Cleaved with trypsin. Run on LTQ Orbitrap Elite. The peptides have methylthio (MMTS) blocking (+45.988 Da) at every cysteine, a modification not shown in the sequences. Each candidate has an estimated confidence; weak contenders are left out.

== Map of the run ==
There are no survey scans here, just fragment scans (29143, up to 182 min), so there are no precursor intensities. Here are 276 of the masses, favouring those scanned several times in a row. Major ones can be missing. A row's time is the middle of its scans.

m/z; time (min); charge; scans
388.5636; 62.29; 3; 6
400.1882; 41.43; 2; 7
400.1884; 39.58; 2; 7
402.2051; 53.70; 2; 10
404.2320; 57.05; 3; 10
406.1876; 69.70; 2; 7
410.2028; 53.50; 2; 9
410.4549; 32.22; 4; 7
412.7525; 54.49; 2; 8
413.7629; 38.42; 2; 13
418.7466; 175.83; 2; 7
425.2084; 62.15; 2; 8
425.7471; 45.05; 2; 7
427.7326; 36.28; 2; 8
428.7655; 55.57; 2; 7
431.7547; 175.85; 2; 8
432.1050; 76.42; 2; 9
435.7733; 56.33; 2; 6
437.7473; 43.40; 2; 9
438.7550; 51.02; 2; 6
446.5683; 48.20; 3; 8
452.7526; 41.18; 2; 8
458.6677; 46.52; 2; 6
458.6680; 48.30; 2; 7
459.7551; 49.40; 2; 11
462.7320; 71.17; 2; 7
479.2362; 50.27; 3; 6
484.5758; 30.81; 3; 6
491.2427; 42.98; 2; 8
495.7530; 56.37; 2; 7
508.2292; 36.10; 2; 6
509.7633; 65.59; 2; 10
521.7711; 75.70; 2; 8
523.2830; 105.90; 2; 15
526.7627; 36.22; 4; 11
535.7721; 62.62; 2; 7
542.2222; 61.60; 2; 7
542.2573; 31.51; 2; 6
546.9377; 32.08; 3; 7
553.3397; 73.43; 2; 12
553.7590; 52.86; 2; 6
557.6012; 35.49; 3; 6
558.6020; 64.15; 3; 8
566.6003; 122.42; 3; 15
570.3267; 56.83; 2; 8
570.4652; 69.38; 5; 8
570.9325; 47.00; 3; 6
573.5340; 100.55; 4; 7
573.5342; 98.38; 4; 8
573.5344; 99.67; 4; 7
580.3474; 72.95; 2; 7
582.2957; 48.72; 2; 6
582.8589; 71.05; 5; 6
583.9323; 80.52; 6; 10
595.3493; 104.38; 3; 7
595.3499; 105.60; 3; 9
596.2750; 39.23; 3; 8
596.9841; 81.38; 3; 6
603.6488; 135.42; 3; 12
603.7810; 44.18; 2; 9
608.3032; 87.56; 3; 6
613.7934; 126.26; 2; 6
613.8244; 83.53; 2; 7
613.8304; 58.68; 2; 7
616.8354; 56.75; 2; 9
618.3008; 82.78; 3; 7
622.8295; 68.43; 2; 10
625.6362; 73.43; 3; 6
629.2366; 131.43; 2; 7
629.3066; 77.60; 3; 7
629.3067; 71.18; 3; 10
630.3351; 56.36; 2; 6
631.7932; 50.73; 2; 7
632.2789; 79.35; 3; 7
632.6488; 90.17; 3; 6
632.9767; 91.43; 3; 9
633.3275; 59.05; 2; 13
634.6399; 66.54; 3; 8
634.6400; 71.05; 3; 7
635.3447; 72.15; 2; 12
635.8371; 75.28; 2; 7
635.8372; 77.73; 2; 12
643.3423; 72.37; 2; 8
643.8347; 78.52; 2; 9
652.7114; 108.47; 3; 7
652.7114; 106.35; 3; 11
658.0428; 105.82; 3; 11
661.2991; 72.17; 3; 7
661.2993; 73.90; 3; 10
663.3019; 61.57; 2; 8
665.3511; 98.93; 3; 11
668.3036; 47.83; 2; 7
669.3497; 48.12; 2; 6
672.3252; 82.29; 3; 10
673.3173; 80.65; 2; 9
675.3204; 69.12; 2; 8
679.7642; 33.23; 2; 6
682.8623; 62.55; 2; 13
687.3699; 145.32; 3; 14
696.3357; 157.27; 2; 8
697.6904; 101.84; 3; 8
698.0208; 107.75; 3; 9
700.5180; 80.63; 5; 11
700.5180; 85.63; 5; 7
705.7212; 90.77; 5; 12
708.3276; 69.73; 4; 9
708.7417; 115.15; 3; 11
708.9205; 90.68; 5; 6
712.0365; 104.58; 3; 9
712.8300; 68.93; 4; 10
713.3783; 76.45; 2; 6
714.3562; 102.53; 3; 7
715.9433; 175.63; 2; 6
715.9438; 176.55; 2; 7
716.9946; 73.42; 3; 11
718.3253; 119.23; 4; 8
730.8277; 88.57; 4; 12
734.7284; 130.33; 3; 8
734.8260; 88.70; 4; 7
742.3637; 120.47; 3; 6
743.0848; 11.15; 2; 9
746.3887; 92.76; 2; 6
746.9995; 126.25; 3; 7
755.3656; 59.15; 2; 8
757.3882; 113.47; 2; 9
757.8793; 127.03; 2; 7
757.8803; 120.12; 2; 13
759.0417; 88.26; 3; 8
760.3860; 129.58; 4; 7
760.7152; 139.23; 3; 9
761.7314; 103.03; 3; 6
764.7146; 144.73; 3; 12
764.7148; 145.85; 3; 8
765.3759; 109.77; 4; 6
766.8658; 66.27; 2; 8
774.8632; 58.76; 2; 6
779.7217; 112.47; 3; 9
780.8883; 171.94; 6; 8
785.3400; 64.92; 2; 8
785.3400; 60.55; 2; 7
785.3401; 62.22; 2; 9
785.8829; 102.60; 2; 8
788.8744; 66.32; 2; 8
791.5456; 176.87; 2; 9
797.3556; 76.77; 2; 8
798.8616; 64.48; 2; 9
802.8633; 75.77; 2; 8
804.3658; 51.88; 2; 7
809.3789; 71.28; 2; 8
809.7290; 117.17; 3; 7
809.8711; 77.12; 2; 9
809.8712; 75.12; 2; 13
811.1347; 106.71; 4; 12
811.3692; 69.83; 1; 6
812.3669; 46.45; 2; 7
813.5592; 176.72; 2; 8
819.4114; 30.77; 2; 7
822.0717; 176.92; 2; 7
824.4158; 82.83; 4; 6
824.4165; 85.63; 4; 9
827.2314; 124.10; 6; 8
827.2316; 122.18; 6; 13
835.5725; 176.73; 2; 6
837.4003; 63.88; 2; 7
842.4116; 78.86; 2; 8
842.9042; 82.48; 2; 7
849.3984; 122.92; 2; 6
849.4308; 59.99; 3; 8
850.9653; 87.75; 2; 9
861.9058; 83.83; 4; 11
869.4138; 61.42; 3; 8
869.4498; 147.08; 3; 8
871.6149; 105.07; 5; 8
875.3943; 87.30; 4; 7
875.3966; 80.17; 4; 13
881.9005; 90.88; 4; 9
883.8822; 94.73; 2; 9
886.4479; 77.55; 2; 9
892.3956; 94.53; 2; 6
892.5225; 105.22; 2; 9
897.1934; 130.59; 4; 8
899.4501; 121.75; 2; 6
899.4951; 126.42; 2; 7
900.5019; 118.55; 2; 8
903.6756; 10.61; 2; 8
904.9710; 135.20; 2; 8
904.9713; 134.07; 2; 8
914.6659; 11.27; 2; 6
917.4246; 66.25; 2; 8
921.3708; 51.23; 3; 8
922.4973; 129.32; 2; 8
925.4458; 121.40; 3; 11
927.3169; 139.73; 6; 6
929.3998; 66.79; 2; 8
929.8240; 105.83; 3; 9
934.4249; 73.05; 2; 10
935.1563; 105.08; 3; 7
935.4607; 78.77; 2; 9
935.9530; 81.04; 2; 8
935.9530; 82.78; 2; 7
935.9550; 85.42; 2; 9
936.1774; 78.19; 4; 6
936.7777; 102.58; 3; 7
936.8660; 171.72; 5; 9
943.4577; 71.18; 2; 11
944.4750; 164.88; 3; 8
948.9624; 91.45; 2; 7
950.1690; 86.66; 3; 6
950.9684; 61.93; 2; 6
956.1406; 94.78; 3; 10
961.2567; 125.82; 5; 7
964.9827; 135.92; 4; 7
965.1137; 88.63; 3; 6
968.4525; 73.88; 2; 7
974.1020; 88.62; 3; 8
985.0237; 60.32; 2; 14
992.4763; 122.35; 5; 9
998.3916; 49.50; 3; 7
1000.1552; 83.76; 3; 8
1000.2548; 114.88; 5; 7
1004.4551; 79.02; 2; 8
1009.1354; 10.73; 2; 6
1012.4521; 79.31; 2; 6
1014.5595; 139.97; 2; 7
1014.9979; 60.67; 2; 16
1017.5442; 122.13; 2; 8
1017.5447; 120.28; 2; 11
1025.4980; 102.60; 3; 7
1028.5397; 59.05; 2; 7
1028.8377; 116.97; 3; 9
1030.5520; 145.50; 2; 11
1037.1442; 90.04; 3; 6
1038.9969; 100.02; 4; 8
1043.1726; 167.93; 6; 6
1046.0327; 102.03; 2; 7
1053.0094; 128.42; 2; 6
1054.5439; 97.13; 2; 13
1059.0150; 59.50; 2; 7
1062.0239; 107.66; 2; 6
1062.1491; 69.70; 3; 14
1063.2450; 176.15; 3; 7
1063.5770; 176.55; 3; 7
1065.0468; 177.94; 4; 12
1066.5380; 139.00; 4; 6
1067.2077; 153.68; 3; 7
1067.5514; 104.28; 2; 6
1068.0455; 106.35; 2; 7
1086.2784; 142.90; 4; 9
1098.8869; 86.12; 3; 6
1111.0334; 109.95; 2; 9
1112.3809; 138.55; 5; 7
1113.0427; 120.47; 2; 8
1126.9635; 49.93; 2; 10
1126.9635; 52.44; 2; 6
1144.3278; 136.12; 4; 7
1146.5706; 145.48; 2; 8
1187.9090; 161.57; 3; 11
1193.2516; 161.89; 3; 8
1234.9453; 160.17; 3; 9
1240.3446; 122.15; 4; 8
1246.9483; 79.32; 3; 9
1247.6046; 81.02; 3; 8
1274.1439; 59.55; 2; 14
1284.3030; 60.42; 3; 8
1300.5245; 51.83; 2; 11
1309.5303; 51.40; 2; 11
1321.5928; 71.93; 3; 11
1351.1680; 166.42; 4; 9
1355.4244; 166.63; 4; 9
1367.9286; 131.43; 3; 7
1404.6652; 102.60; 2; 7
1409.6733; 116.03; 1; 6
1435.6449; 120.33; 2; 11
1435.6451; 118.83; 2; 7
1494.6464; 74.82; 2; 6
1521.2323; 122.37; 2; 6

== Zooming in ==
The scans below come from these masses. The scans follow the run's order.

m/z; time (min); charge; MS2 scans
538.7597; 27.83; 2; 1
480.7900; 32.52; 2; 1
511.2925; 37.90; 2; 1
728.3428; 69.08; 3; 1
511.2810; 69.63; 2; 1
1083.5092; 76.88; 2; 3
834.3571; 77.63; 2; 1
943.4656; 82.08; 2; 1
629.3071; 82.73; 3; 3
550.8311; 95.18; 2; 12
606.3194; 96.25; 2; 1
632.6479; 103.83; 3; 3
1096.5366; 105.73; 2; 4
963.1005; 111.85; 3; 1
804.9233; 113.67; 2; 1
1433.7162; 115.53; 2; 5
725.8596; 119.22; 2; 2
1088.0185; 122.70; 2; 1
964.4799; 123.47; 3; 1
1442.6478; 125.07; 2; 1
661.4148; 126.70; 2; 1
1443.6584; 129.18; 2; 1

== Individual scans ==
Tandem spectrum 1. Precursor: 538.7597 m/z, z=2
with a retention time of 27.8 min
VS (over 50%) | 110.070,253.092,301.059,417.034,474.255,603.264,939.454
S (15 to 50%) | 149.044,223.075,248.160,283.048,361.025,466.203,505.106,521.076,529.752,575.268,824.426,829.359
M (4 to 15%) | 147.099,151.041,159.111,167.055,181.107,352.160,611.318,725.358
Proposed peptide: HDVNHPETK - 99%
Fragment annotation:
| m/z | ion |
|---|---|
| 110.070 | immonium H |
| 248.160 | y2 |
| 253.092 | b2 |
| 352.160 | b3 |
| 466.203 | b4 |
| 474.255 | y4 |
| 529.752 | prec-H2O²⁺ |
| 575.268 | a5 |
| 603.264 | b5 |
| 611.318 | y5 |
| 725.358 | y6 |
| 824.426 | y7 |
| 829.359 | b7 |
| 939.454 | y8 |

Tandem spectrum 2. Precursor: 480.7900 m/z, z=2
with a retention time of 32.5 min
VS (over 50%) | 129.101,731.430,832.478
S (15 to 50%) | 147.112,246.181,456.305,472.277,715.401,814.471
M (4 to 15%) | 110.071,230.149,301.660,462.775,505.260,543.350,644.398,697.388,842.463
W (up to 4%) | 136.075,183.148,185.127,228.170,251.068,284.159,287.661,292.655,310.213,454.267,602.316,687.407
Proposed peptide: KTSTSPIVK - 99%
Fragment annotation:
| m/z | ion |
|---|---|
| 129.101 | y1-H2O |
| 147.112 | y1 |
| 228.170 | y2-H2O |
| 230.149 | b2 |
| 246.181 | y2 |
| 292.655 | b6-H2O²⁺ |
| 301.660 | b6²⁺ |
| 310.213 | int. PIV |
| 472.277 | prec-NH3²⁺ |
| 505.260 | b5 |
| 543.350 | y5 |
| 602.316 | b6 |
| 644.398 | y6 |
| 687.407 | a7 |
| 697.388 | b7-H2O |
| 715.401 | b7 |
| 731.430 | y7 |
| 814.471 | b8 |
| 832.478 | y8 |

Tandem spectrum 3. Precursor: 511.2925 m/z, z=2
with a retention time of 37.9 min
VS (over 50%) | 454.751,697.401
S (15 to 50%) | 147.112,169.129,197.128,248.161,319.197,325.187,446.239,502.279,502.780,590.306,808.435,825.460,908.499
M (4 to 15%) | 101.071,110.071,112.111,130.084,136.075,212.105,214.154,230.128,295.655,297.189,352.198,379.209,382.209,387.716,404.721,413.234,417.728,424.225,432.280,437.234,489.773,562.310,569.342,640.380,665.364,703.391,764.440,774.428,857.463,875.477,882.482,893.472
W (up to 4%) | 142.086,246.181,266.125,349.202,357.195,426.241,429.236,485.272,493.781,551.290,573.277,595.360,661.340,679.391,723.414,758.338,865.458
Proposed peptide: (+26)-IGQGAHIATK - 55%
Fragment annotation:
| m/z | ion |
|---|---|
| 101.071 | immonium Q |
| 110.071 | immonium H |
| 112.111 | a1 |
| 147.112 | y1 |
| 197.128 | b2 |
| 248.161 | y2 |
| 266.125 | int. GAH |
| 295.655 | b6²⁺ |
| 297.189 | a3 |
| 319.197 | y3 |
| 325.187 | b3 |
| 349.202 | y7²⁺ |
| 352.198 | b7²⁺ |
| 379.209 | b8-NH3²⁺ |
| 382.209 | b4 |
| 387.716 | b8²⁺ |
| 404.721 | y8-NH3²⁺ |
| 413.234 | y8²⁺ |
| 429.236 | b9-H2O²⁺ |
| 432.280 | y4 |
| 502.780 | prec-NH3²⁺ |
| 562.310 | a6 |
| 569.342 | y5 |
| 573.277 | b6-NH3 |
| 590.306 | b6 |
| 640.380 | y6 |
| 679.391 | y7-H2O |
| 697.401 | y7 |
| 703.391 | b7 |
| 774.428 | b8 |
| 808.435 | y8-NH3 |
| 825.460 | y8 |
| 857.463 | b9-H2O |
| 865.458 | y9-NH3 |
| 875.477 | b9 |
| 882.482 | y9 |

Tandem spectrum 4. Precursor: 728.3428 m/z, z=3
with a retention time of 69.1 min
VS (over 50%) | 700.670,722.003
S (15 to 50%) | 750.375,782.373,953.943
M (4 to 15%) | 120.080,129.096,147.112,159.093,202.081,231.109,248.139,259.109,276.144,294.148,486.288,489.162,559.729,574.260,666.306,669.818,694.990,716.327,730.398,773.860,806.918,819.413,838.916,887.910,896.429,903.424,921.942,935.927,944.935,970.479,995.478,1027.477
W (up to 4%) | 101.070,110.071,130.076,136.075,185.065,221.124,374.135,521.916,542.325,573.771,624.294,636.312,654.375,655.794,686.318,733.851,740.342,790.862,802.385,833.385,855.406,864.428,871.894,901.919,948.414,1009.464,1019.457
Proposed peptide: QFDDIPRPGHADFTYQM(ox)K as its M+1 isotope - 99%
Fragment annotation:
| m/z | ion |
|---|---|
| 101.070 | a1 |
| 110.071 | immonium H |
| 120.080 | immonium F |
| 136.075 | immonium Y |
| 147.112 | y1 |
| 248.139 | a2 |
| 259.109 | b2-NH3 |
| 294.148 | y2 |
| 374.135 | b3-NH3 |
| 489.162 | b4-NH3 |
| 573.771 | b10-NH3²⁺ |
| 655.794 | y11²⁺ |
| 666.306 | b12-H2O²⁺ |
| 686.318 | y5 |
| 716.327 | b6 |
| 722.003 | prec-H2O³⁺ |
| 733.851 | y12²⁺ |
| 740.342 | b13-NH3²⁺ |
| 750.375 | y13-CH4SO²⁺ |
| 773.860 | y13-NH3²⁺ |
| 782.373 | y13²⁺ |
| 790.862 | b14-NH3²⁺ |
| 806.918 | y14-CH4SO²⁺ |
| 833.385 | y6 |
| 838.916 | y14²⁺ |
| 855.406 | b7-NH3 |
| 864.428 | y15-CH4SO²⁺ |
| 871.894 | b15-H2O²⁺ |
| 887.910 | y15-NH3²⁺ |
| 896.429 | y15²⁺ |
| 921.942 | y16-CH4SO²⁺ |
| 935.927 | b16-H2O²⁺ |
| 944.935 | b16²⁺ |
| 948.414 | y7 |
| 953.943 | y16²⁺ |
| 995.478 | y17-CH4SO²⁺ |
| 1019.457 | y8 |
| 1027.477 | y17²⁺ |

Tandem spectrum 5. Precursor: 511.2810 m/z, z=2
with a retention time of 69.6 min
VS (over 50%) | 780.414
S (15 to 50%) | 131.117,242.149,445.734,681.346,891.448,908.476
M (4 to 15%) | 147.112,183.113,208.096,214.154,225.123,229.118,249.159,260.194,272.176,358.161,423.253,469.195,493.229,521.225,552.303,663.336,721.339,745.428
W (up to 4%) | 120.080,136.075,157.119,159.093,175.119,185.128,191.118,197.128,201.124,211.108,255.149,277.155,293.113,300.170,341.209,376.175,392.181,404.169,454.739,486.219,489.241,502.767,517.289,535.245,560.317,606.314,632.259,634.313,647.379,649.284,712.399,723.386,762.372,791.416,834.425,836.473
Proposed peptide: LQVEEYIK - 99%
Fragment annotation:
| m/z | ion |
|---|---|
| 136.075 | immonium Y |
| 147.112 | y1 |
| 201.124 | int. VE-CO |
| 211.108 | int. VE-H2O |
| 214.154 | a2 |
| 225.123 | b2-NH3 |
| 229.118 | int. VE |
| 242.149 | b2 |
| 249.159 | int. YI-CO |
| 260.194 | y2 |
| 277.155 | int. YI |
| 293.113 | int. EY |
| 358.161 | int. VEE |
| 445.734 | y7-H2O²⁺ |
| 454.739 | y7²⁺ |
| 486.219 | int. QVEE |
| 502.767 | prec-NH3²⁺ |
| 521.225 | int. VEEY |
| 552.303 | y4 |
| 663.336 | y5-H2O |
| 681.346 | y5 |
| 762.372 | b6 |
| 780.414 | y6 |
| 891.448 | y7-NH3 |
| 908.476 | y7 |

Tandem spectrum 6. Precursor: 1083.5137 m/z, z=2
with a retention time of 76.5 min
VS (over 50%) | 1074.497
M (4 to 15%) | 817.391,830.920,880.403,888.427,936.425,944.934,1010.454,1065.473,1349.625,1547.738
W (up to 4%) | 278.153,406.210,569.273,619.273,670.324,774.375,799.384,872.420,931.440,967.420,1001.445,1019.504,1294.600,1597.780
Proposed peptide: QFDDIPRPGHADFTYQMK - 90%
Fragment annotation:
| m/z | ion |
|---|---|
| 278.153 | y2 |
| 406.210 | y3 |
| 569.273 | y4 |
| 619.273 | b5 |
| 670.324 | y5 |
| 774.375 | y13²⁺ |
| 799.384 | b14²⁺ |
| 817.391 | y6 |
| 830.920 | y14²⁺ |
| 872.420 | b7 |
| 888.427 | y15²⁺ |
| 936.425 | b16-NH3²⁺ |
| 944.934 | b16²⁺ |
| 1001.445 | b17-H2O²⁺ |
| 1010.454 | b17²⁺ |
| 1074.497 | prec-H2O²⁺ |
| 1294.600 | y11 |
| 1349.625 | b12 |
| 1547.738 | y13 |

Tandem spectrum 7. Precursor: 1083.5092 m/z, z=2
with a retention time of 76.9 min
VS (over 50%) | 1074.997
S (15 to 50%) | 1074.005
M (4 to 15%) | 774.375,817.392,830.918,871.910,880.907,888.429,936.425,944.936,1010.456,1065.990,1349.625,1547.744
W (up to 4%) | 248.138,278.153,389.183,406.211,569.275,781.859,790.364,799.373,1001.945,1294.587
Same precursor as scan 6 and at about the same time. Shared peaks include that scan's y3, y4, y6, y11, y13, y13²⁺, y14²⁺ and y15²⁺.
Proposed peptide: QFDDIPRPGHADFTYQMK - 99%
Fragment annotation:
| m/z | ion |
|---|---|
| 248.138 | a2 |
| 278.153 | y2 |
| 389.183 | y3-NH3 |
| 406.211 | y3 |
| 569.275 | y4 |
| 774.375 | y13²⁺ |
| 790.364 | b14-H2O²⁺ |
| 799.373 | b14²⁺ |
| 817.392 | y6 |
| 830.918 | y14²⁺ |
| 880.907 | b15²⁺ |
| 888.429 | y15²⁺ |
| 936.425 | b16-NH3²⁺ |
| 944.936 | b16²⁺ |
| 1001.945 | b17-NH3²⁺ |
| 1010.456 | b17²⁺ |
| 1074.997 | prec-NH3²⁺ |
| 1294.587 | y11 |
| 1349.625 | b12 |
| 1547.744 | y13 |

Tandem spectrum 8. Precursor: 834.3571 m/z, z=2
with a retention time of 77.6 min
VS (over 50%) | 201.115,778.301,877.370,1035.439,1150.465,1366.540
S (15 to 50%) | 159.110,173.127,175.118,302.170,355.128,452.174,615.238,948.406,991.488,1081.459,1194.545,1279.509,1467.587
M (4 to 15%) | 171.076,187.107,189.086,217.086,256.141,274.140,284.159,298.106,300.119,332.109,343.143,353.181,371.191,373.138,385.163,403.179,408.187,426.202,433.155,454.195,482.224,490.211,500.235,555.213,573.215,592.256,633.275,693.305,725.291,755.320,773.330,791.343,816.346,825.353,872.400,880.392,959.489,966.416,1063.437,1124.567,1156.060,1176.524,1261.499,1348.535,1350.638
Proposed peptide: SLTSEDSAVYYCAGR - 99%
Fragment annotation:
| m/z | ion |
|---|---|
| 171.076 | int. TS-H2O |
| 173.127 | a2 |
| 175.118 | y1 |
| 189.086 | int. TS |
| 284.159 | b3-H2O |
| 302.170 | b3 |
| 332.109 | int. SED |
| 371.191 | b4-H2O |
| 426.202 | int. VYY |
| 433.155 | int. TSED |
| 452.174 | y4 |
| 500.235 | b5-H2O |
| 615.238 | y5 |
| 633.275 | b6 |
| 725.291 | y13-H2O²⁺ |
| 773.330 | b8-H2O |
| 778.301 | y6 |
| 791.343 | b8 |
| 825.353 | prec-H2O²⁺ |
| 872.400 | b9-H2O |
| 877.370 | y7 |
| 948.406 | y8 |
| 1035.439 | y9 |
| 1150.465 | y10 |
| 1261.499 | y11-H2O |
| 1279.509 | y11 |
| 1348.535 | y12-H2O |
| 1366.540 | y12 |
| 1467.587 | y13 |

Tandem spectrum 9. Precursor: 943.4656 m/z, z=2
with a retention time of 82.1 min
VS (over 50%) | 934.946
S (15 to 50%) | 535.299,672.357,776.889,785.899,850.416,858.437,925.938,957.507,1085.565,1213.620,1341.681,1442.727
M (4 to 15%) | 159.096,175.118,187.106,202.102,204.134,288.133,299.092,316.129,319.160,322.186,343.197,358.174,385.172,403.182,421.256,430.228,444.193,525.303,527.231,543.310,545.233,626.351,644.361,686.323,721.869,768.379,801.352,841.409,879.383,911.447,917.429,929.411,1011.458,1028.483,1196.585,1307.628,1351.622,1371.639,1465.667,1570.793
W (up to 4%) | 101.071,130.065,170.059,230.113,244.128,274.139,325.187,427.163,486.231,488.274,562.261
Proposed peptide: WEQTQQQVWHNVFR - 90%
Fragment annotation:
| m/z | ion |
|---|---|
| 101.071 | immonium Q |
| 175.118 | y1 |
| 230.113 | int. QT |
| 288.133 | a2 |
| 316.129 | b2 |
| 322.186 | y2 |
| 358.174 | int. QTQ |
| 421.256 | y3 |
| 427.163 | b3-NH3 |
| 444.193 | b3 |
| 486.231 | int. QTQQ |
| 527.231 | b4-H2O |
| 535.299 | y4 |
| 545.233 | b4 |
| 672.357 | y5 |
| 721.869 | y11²⁺ |
| 776.889 | y12-H2O²⁺ |
| 785.899 | y12²⁺ |
| 801.352 | b6 |
| 841.409 | y6-NH3 |
| 850.416 | y13²⁺ |
| 858.437 | y6 |
| 929.411 | b7 |
| 934.946 | prec-NH3²⁺ |
| 957.507 | y7 |
| 1011.458 | b8-NH3 |
| 1028.483 | b8 |
| 1085.565 | y8 |
| 1196.585 | y9-NH3 |
| 1213.620 | y9 |
| 1341.681 | y10 |
| 1351.622 | b10 |
| 1442.727 | y11 |
| 1465.667 | b11 |
| 1570.793 | y12 |

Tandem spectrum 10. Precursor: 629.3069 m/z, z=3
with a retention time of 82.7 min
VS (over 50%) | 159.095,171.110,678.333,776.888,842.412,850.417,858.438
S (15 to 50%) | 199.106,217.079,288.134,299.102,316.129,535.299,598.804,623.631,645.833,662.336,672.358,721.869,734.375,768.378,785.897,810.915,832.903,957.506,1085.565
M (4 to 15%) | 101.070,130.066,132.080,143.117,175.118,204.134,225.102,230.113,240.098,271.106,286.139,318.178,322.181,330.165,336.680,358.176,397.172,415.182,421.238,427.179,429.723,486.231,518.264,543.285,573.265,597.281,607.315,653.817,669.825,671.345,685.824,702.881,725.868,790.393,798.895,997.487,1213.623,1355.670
Same neutral mass as scan 9, in a different charge state. Shared peaks include that scan's y5, y6, y7, y8, y9, y11²⁺, y12²⁺ and y13²⁺.
Proposed peptide: WEQTQQQVWHNVFR - 99%
Fragment annotation:
| m/z | ion |
|---|---|
| 101.070 | immonium Q |
| 175.118 | y1 |
| 230.113 | int. QT |
| 288.134 | a2 |
| 316.129 | b2 |
| 336.680 | y5²⁺ |
| 429.723 | y6²⁺ |
| 486.231 | int. QTQQ |
| 535.299 | y4 |
| 543.285 | y8²⁺ |
| 598.804 | y9-NH3²⁺ |
| 607.315 | y9²⁺ |
| 623.631 | prec-NH3³⁺ |
| 671.345 | y10²⁺ |
| 672.358 | y5 |
| 721.869 | y11²⁺ |
| 776.888 | y12-H2O²⁺ |
| 785.897 | y12²⁺ |
| 850.417 | y13²⁺ |
| 858.438 | y6 |
| 957.506 | y7 |
| 1085.565 | y8 |
| 1213.623 | y9 |

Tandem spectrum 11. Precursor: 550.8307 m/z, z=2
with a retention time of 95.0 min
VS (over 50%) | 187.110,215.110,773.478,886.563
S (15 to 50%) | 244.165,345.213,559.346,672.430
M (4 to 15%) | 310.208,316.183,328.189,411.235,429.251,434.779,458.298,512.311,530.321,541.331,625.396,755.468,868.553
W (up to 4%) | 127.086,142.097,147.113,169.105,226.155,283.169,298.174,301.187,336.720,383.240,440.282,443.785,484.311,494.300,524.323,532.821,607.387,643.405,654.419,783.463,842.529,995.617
Proposed peptide: DVLTITLTPK - 99%
Fragment annotation:
| m/z | ion |
|---|---|
| 147.113 | y1 |
| 187.110 | a2 |
| 226.155 | y2-H2O |
| 244.165 | y2 |
| 328.189 | b3 |
| 336.720 | y6²⁺ |
| 345.213 | y3 |
| 434.779 | y8-H2O²⁺ |
| 443.785 | y8²⁺ |
| 458.298 | y4 |
| 484.311 | y9-H2O²⁺ |
| 541.331 | y5-H2O |
| 559.346 | y5 |
| 654.419 | y6-H2O |
| 672.430 | y6 |
| 755.468 | y7-H2O |
| 773.478 | y7 |
| 868.553 | y8-H2O |
| 886.563 | y8 |

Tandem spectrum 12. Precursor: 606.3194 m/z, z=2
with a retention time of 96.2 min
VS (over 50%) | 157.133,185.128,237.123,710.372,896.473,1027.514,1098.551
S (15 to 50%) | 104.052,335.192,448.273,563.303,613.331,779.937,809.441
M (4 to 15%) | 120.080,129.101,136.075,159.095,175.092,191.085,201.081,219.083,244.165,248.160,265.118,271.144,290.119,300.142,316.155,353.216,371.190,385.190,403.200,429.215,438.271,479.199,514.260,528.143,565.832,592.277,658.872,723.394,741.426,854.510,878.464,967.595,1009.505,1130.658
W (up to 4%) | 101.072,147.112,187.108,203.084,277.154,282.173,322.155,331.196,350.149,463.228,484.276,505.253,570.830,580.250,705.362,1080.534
Proposed peptide: IAMSVFDISTK - 50%; or IAMSVFDLSTK - 50%
Fragment annotation, assuming the first:
| m/z | ion |
|---|---|
| 104.052 | immonium M |
| 120.080 | immonium F |
| 129.101 | y1-H2O |
| 147.112 | y1 |
| 157.133 | a2 |
| 175.092 | int. AM-CO |
| 185.128 | b2 |
| 187.108 | int. SV |
| 203.084 | int. AM |
| 248.160 | y2 |
| 290.119 | int. AMS |
| 335.192 | y3 |
| 385.190 | b4-H2O |
| 403.200 | b4 |
| 448.273 | y4 |
| 505.253 | y9-H2O²⁺ |
| 514.260 | y9²⁺ |
| 563.303 | y5 |
| 710.372 | y6 |
| 809.441 | y7 |
| 878.464 | y8-H2O |
| 896.473 | y8 |
| 1009.505 | y9-H2O |
| 1027.514 | y9 |
| 1080.534 | y10-H2O |
| 1098.551 | y10 |

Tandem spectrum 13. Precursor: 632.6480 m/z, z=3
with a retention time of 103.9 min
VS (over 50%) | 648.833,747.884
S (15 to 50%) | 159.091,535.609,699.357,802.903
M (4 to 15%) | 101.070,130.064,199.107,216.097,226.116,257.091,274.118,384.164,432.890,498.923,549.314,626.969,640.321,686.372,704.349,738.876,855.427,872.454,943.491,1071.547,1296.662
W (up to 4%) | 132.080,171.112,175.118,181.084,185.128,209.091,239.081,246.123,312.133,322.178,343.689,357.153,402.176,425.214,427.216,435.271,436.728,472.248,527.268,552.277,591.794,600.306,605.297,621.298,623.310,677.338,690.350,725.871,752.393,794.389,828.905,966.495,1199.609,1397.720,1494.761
Proposed peptide: WSQPTPQQAWHNLFR - 99%
Fragment annotation:
| m/z | ion |
|---|---|
| 101.070 | immonium Q |
| 159.091 | immonium W |
| 171.112 | int. PT-CO |
| 175.118 | y1 |
| 199.107 | int. PT |
| 216.097 | int. SQ |
| 246.123 | a2 |
| 274.118 | b2 |
| 343.689 | y5²⁺ |
| 384.164 | b3-H2O |
| 402.176 | b3 |
| 425.214 | int. PQQA |
| 435.271 | y3 |
| 436.728 | y6²⁺ |
| 472.248 | y7²⁺ |
| 498.923 | y12³⁺ |
| 549.314 | y4 |
| 552.277 | int. PTPQQ |
| 591.794 | y9-NH3²⁺ |
| 600.306 | y9²⁺ |
| 623.310 | int. PTPQQA |
| 626.969 | prec-NH3³⁺ |
| 640.321 | y10-NH3²⁺ |
| 648.833 | y10²⁺ |
| 686.372 | y5 |
| 690.350 | y11-H2O²⁺ |
| 699.357 | y11²⁺ |
| 738.876 | y12-H2O²⁺ |
| 747.884 | y12²⁺ |
| 802.903 | y13-H2O²⁺ |
| 855.427 | y14²⁺ |
| 872.454 | y6 |
| 943.491 | y7 |
| 1071.547 | y8 |
| 1199.609 | y9 |
| 1296.662 | y10 |
| 1494.761 | y12 |

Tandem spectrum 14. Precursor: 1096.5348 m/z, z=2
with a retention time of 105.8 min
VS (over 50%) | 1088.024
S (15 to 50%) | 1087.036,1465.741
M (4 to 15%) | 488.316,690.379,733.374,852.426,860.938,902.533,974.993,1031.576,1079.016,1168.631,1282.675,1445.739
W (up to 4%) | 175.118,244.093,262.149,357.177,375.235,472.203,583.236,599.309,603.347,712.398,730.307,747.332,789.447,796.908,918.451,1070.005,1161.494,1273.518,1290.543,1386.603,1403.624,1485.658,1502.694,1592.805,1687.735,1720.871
Proposed peptide: QDLDQFYNHELVSDIISR - 99%
Fragment annotation:
| m/z | ion |
|---|---|
| 175.118 | y1 |
| 244.093 | b2 |
| 262.149 | y2 |
| 357.177 | b3 |
| 375.235 | y3 |
| 472.203 | b4 |
| 488.316 | y4 |
| 583.236 | b5-NH3 |
| 603.347 | y5 |
| 690.379 | y6 |
| 730.307 | b6-NH3 |
| 747.332 | b6 |
| 789.447 | y7 |
| 796.908 | y13²⁺ |
| 852.426 | y14-NH3²⁺ |
| 860.938 | y14²⁺ |
| 902.533 | y8 |
| 918.451 | y15²⁺ |
| 974.993 | y16²⁺ |
| 1031.576 | y9 |
| 1088.024 | prec-NH3²⁺ |
| 1161.494 | b9 |
| 1168.631 | y10 |
| 1273.518 | b10-NH3 |
| 1282.675 | y11 |
| 1290.543 | b10 |
| 1386.603 | b11-NH3 |
| 1403.624 | b11 |
| 1445.739 | y12 |
| 1485.658 | b12-NH3 |
| 1502.694 | b12 |
| 1592.805 | y13 |
| 1687.735 | b14-NH3 |
| 1720.871 | y14 |

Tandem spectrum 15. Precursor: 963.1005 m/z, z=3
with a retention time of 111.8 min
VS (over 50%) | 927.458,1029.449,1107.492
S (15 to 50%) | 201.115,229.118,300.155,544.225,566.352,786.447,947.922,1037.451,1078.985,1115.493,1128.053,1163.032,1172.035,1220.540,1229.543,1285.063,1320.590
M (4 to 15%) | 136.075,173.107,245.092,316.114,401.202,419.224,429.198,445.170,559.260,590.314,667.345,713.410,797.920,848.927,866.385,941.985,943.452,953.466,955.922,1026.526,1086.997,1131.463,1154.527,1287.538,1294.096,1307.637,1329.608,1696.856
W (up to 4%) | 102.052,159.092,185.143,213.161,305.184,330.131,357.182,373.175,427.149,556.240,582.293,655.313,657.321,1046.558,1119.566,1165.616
Proposed peptide: VEAEDLGIYYCFQGSHVPYTFGGGTK as its M+3 isotope - 90%
Fragment annotation:
| m/z | ion |
|---|---|
| 136.075 | immonium Y |
| 229.118 | b2 |
| 300.155 | b3 |
| 305.184 | y3 |
| 316.114 | int. AED |
| 330.131 | int. EAE |
| 401.202 | a4 |
| 419.224 | y5 |
| 429.198 | b4 |
| 544.225 | b5 |
| 582.293 | y11²⁺ |
| 667.345 | y7 |
| 866.385 | y16²⁺ |
| 927.458 | y9 |
| 947.922 | y17²⁺ |
| 1026.526 | y10 |
| 1029.449 | y18²⁺ |
| 1307.637 | y13 |

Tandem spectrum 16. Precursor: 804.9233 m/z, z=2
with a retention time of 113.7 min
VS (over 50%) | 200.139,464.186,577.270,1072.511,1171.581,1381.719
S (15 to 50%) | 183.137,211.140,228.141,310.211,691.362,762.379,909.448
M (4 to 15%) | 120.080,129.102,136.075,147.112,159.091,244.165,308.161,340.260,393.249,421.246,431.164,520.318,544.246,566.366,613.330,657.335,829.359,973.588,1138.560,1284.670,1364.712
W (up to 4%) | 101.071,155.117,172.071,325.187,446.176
Proposed peptide: QVPIVYFFQNEPK - 99%
Fragment annotation:
| m/z | ion |
|---|---|
| 101.071 | a1 |
| 120.080 | immonium F |
| 129.102 | y1-H2O |
| 136.075 | immonium Y |
| 147.112 | y1 |
| 200.139 | a2 |
| 244.165 | y2 |
| 308.161 | b3-NH3 |
| 310.211 | int. VPI |
| 325.187 | b3 |
| 421.246 | b4-NH3 |
| 520.318 | b5-NH3 |
| 691.362 | y11²⁺ |
| 762.379 | y6 |
| 909.448 | y7 |
| 1072.511 | y8 |
| 1171.581 | y9 |
| 1284.670 | y10 |
| 1381.719 | y11 |

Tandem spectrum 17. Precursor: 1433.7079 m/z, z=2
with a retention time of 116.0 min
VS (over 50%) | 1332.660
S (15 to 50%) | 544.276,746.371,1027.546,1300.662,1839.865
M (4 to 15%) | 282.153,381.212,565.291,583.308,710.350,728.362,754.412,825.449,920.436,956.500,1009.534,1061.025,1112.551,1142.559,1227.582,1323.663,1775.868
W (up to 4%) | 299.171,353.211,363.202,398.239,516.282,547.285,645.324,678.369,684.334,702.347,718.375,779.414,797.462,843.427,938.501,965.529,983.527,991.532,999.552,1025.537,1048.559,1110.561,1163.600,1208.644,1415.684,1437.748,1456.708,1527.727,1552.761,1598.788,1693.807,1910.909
Proposed peptide: TTPPSVYPLAPGSAAQTN(deam)SM(ox)VTLGCLVK - 95%
Fragment annotation:
| m/z | ion |
|---|---|
| 381.212 | int. PPSV |
| 544.276 | int. PPSVY |
| 565.291 | y5 |
| 583.308 | b6 |
| 678.369 | y6 |
| 718.375 | a7 |
| 728.362 | b7-H2O |
| 746.371 | b7 |
| 779.414 | y7 |
| 843.427 | b8 |
| 920.436 | y18²⁺ |
| 938.501 | b9-H2O |
| 956.500 | b9 |
| 999.552 | a10 |
| 1009.534 | b10-H2O |
| 1027.546 | b10 |
| 1048.559 | y10-CH4SO |
| 1061.025 | y21²⁺ |
| 1110.561 | y22-CH4SO²⁺ |
| 1112.551 | y10 |
| 1142.559 | y22²⁺ |
| 1163.600 | b12-H2O |
| 1227.582 | y11 |
| 1300.662 | y26-CH4SO²⁺ |
| 1323.663 | y26-H2O²⁺ |
| 1332.660 | y26²⁺ |
| 1527.727 | y14 |
| 1775.868 | y18-CH4SO |
| 1839.865 | y18 |
| 1910.909 | y19 |

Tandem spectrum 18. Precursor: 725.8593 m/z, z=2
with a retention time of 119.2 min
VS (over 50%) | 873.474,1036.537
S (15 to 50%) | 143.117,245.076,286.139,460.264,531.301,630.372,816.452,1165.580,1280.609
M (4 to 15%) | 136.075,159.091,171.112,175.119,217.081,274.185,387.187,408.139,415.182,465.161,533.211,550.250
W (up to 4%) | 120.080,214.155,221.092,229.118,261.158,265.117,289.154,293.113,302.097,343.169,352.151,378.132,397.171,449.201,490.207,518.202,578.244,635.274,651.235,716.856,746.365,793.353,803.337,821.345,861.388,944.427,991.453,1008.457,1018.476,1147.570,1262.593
Proposed peptide: GLDEYGWVAWVR - 99%
Fragment annotation:
| m/z | ion |
|---|---|
| 136.075 | immonium Y |
| 143.117 | a2 |
| 159.091 | immonium W |
| 171.112 | b2 |
| 175.119 | y1 |
| 217.081 | int. DE-CO |
| 221.092 | int. YG |
| 229.118 | int. LD |
| 245.076 | int. DE |
| 265.117 | int. EY-CO |
| 274.185 | y2 |
| 286.139 | b3 |
| 293.113 | int. EY |
| 387.187 | a4 |
| 397.171 | b4-H2O |
| 408.139 | int. DEY |
| 415.182 | b4 |
| 460.264 | y3 |
| 465.161 | int. DEYG |
| 531.301 | y4 |
| 550.250 | a5 |
| 578.244 | b5 |
| 630.372 | y5 |
| 635.274 | b6 |
| 716.856 | prec-H2O²⁺ |
| 793.353 | a7 |
| 803.337 | b7-H2O |
| 816.452 | y6 |
| 821.345 | b7 |
| 873.474 | y7 |
| 991.453 | b9 |
| 1036.537 | y8 |
| 1147.570 | y9-H2O |
| 1165.580 | y9 |
| 1262.593 | y10-H2O |
| 1280.609 | y10 |

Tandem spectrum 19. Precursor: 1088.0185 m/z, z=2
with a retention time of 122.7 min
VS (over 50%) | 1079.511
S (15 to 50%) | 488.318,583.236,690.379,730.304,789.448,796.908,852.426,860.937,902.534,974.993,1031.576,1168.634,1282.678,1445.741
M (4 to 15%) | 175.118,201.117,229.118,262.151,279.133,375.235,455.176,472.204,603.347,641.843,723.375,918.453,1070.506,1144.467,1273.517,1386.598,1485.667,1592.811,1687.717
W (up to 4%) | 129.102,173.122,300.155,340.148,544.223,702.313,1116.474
Against scan 14, the neutral mass is about 17.03 Da lighter. Shared peaks include scan 14's y10, y11, y12, y13, y13²⁺, y14²⁺, y15²⁺ and y16²⁺. Shifted by that mass: that scan's b3 to 340.148, b4 to 455.176, b6 to 730.304, b9 to 1144.467, b10 to 1273.517.
Proposed peptide: (pyro)-QDLDQFYNHELVSDIISR - 99%
Fragment annotation:
| m/z | ion |
|---|---|
| 175.118 | y1 |
| 229.118 | int. DL |
| 262.151 | y2 |
| 340.148 | b3 |
| 375.235 | y3 |
| 455.176 | b4 |
| 472.204 | int. DLDQ |
| 488.318 | y4 |
| 583.236 | b5 |
| 603.347 | y5 |
| 641.843 | y11²⁺ |
| 690.379 | y6 |
| 702.313 | a6 |
| 723.375 | y12²⁺ |
| 730.304 | b6 |
| 789.448 | y7 |
| 796.908 | y13²⁺ |
| 852.426 | y14-NH3²⁺ |
| 860.937 | y14²⁺ |
| 902.534 | y8 |
| 918.453 | y15²⁺ |
| 974.993 | y16²⁺ |
| 1031.576 | y9 |
| 1079.511 | prec-NH3²⁺ |
| 1116.474 | a9 |
| 1144.467 | b9 |
| 1168.634 | y10 |
| 1273.517 | b10 |
| 1282.678 | y11 |
| 1386.598 | b11 |
| 1445.741 | y12 |
| 1485.667 | b12 |
| 1592.811 | y13 |
| 1687.717 | b14 |

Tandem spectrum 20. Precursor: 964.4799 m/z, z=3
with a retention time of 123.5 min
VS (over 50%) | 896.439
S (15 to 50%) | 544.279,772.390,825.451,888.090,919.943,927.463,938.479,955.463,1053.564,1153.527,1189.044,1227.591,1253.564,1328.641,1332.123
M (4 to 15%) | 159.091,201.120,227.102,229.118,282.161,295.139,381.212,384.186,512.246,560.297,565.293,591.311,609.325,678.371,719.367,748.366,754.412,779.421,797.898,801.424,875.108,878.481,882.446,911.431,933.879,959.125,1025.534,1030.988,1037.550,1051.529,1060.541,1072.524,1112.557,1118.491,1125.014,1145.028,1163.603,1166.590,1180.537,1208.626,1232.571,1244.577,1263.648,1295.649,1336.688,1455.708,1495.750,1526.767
Proposed peptide: (+26)-TTPPSVYPLAPGSAAQTNSM(ox)VTLGCLVK - 35%
Fragment annotation:
| m/z | ion |
|---|---|
| 201.120 | a2 |
| 229.118 | b2 |
| 381.212 | y7-H2O²⁺ |
| 512.246 | int. PGSAAQ |
| 544.279 | int. PPSVY |
| 565.293 | y5 |
| 591.311 | b6-H2O |
| 609.325 | b6 |
| 678.371 | y6 |
| 719.367 | y13-H2O²⁺ |
| 772.390 | b7 |
| 779.421 | y7 |
| 878.481 | y8 |
| 911.431 | y18-NH3²⁺ |
| 919.943 | y18²⁺ |
| 955.463 | y19²⁺ |
| 1025.534 | y9 |
| 1051.529 | y21-H2O²⁺ |
| 1053.564 | b10 |
| 1060.541 | y21²⁺ |
| 1112.557 | y10 |
| 1263.648 | y12-CH4SO |
| 1455.708 | y13 |
| 1526.767 | y14 |

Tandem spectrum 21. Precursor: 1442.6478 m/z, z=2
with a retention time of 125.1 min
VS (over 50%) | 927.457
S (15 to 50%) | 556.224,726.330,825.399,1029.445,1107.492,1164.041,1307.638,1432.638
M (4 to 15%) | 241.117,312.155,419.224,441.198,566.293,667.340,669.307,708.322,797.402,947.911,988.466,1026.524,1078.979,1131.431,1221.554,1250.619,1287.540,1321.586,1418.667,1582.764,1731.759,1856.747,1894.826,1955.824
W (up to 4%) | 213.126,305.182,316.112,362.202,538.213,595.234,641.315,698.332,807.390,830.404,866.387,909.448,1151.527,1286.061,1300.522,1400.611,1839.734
Proposed peptide: VEAEDLGIYYCFQGSHVPYTFGGGTK - 99%
Fragment annotation:
| m/z | ion |
|---|---|
| 305.182 | y3 |
| 316.112 | int. AED |
| 362.202 | y4 |
| 419.224 | y5 |
| 566.293 | y6 |
| 667.340 | y7 |
| 830.404 | y8 |
| 866.387 | y16²⁺ |
| 909.448 | y9-H2O |
| 927.457 | y9 |
| 947.911 | y17²⁺ |
| 1026.524 | y10 |
| 1029.445 | y18²⁺ |
| 1250.619 | y12 |
| 1307.638 | y13 |
| 1418.667 | y14-NH3 |
| 1582.764 | y15 |
| 1731.759 | y16 |
| 1894.826 | y17 |

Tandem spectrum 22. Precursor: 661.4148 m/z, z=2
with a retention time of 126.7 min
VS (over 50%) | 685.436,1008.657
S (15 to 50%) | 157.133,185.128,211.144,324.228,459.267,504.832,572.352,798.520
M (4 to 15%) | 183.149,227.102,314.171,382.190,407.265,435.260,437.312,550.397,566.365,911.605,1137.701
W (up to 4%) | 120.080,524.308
Proposed peptide: ALEPLLLLGQVR - 99%
Fragment annotation:
| m/z | ion |
|---|---|
| 157.133 | a2 |
| 183.149 | int. PL-CO |
| 185.128 | b2 |
| 211.144 | int. PL |
| 227.102 | int. EP |
| 314.171 | b3 |
| 324.228 | int. PLL |
| 437.312 | int. PLLL |
| 459.267 | y4 |
| 504.832 | y9²⁺ |
| 524.308 | b5 |
| 550.397 | int. PLLLL |
| 572.352 | y5 |
| 685.436 | y6 |
| 798.520 | y7 |
| 911.605 | y8 |
| 1008.657 | y9 |
| 1137.701 | y10 |

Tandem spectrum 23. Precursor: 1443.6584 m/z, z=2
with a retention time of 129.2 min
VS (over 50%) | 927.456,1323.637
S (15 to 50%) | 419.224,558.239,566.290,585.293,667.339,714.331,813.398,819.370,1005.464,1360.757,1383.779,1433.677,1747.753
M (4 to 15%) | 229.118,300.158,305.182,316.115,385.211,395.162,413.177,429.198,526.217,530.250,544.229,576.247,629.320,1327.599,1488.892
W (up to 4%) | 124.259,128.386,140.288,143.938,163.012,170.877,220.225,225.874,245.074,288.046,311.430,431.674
Proposed peptide: VEAEDLGVYYCFQGSHIPYTFGGGTK as its M+2 isotope - 85%
Fragment annotation:
| m/z | ion |
|---|---|
| 229.118 | b2 |
| 245.074 | int. ED |
| 300.158 | b3 |
| 305.182 | y3 |
| 316.115 | int. AED |
| 419.224 | y5 |
| 429.198 | b4 |
| 526.217 | b5-H2O |
| 544.229 | b5 |
| 566.290 | y6 |
| 667.339 | y7 |
| 714.331 | b7 |
| 813.398 | b8 |
| 927.456 | y9 |

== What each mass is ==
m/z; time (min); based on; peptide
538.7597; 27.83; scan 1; HDVNHPETK
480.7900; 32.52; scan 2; KTSTSPIVK
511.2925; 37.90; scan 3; (+26)-IGQGAHIATK (uncertain)
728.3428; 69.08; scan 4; QFDDIPRPGHADFTYQM(ox)K as its M+1 isotope
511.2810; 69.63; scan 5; LQVEEYIK
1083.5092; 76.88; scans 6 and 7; QFDDIPRPGHADFTYQMK
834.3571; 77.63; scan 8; SLTSEDSAVYYCAGR
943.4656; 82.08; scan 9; WEQTQQQVWHNVFR
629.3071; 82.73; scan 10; WEQTQQQVWHNVFR
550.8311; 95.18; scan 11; DVLTITLTPK
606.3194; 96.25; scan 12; IAMSVFDISTK (I or L uncertain)
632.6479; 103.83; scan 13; WSQPTPQQAWHNLFR
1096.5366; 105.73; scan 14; QDLDQFYNHELVSDIISR
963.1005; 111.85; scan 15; VEAEDLGIYYCFQGSHVPYTFGGGTK as its M+3 isotope
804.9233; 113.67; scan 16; QVPIVYFFQNEPK
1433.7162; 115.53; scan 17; TTPPSVYPLAPGSAAQTN(deam)SM(ox)VTLGCLVK
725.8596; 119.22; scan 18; GLDEYGWVAWVR
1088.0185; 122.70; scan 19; (pyro)-QDLDQFYNHELVSDIISR
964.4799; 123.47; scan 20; (+26)-TTPPSVYPLAPGSAAQTNSM(ox)VTLGCLVK (only a guess)
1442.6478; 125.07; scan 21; VEAEDLGIYYCFQGSHVPYTFGGGTK
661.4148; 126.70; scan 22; ALEPLLLLGQVR
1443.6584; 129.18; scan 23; VEAEDLGVYYCFQGSHIPYTFGGGTK as its M+2 isotope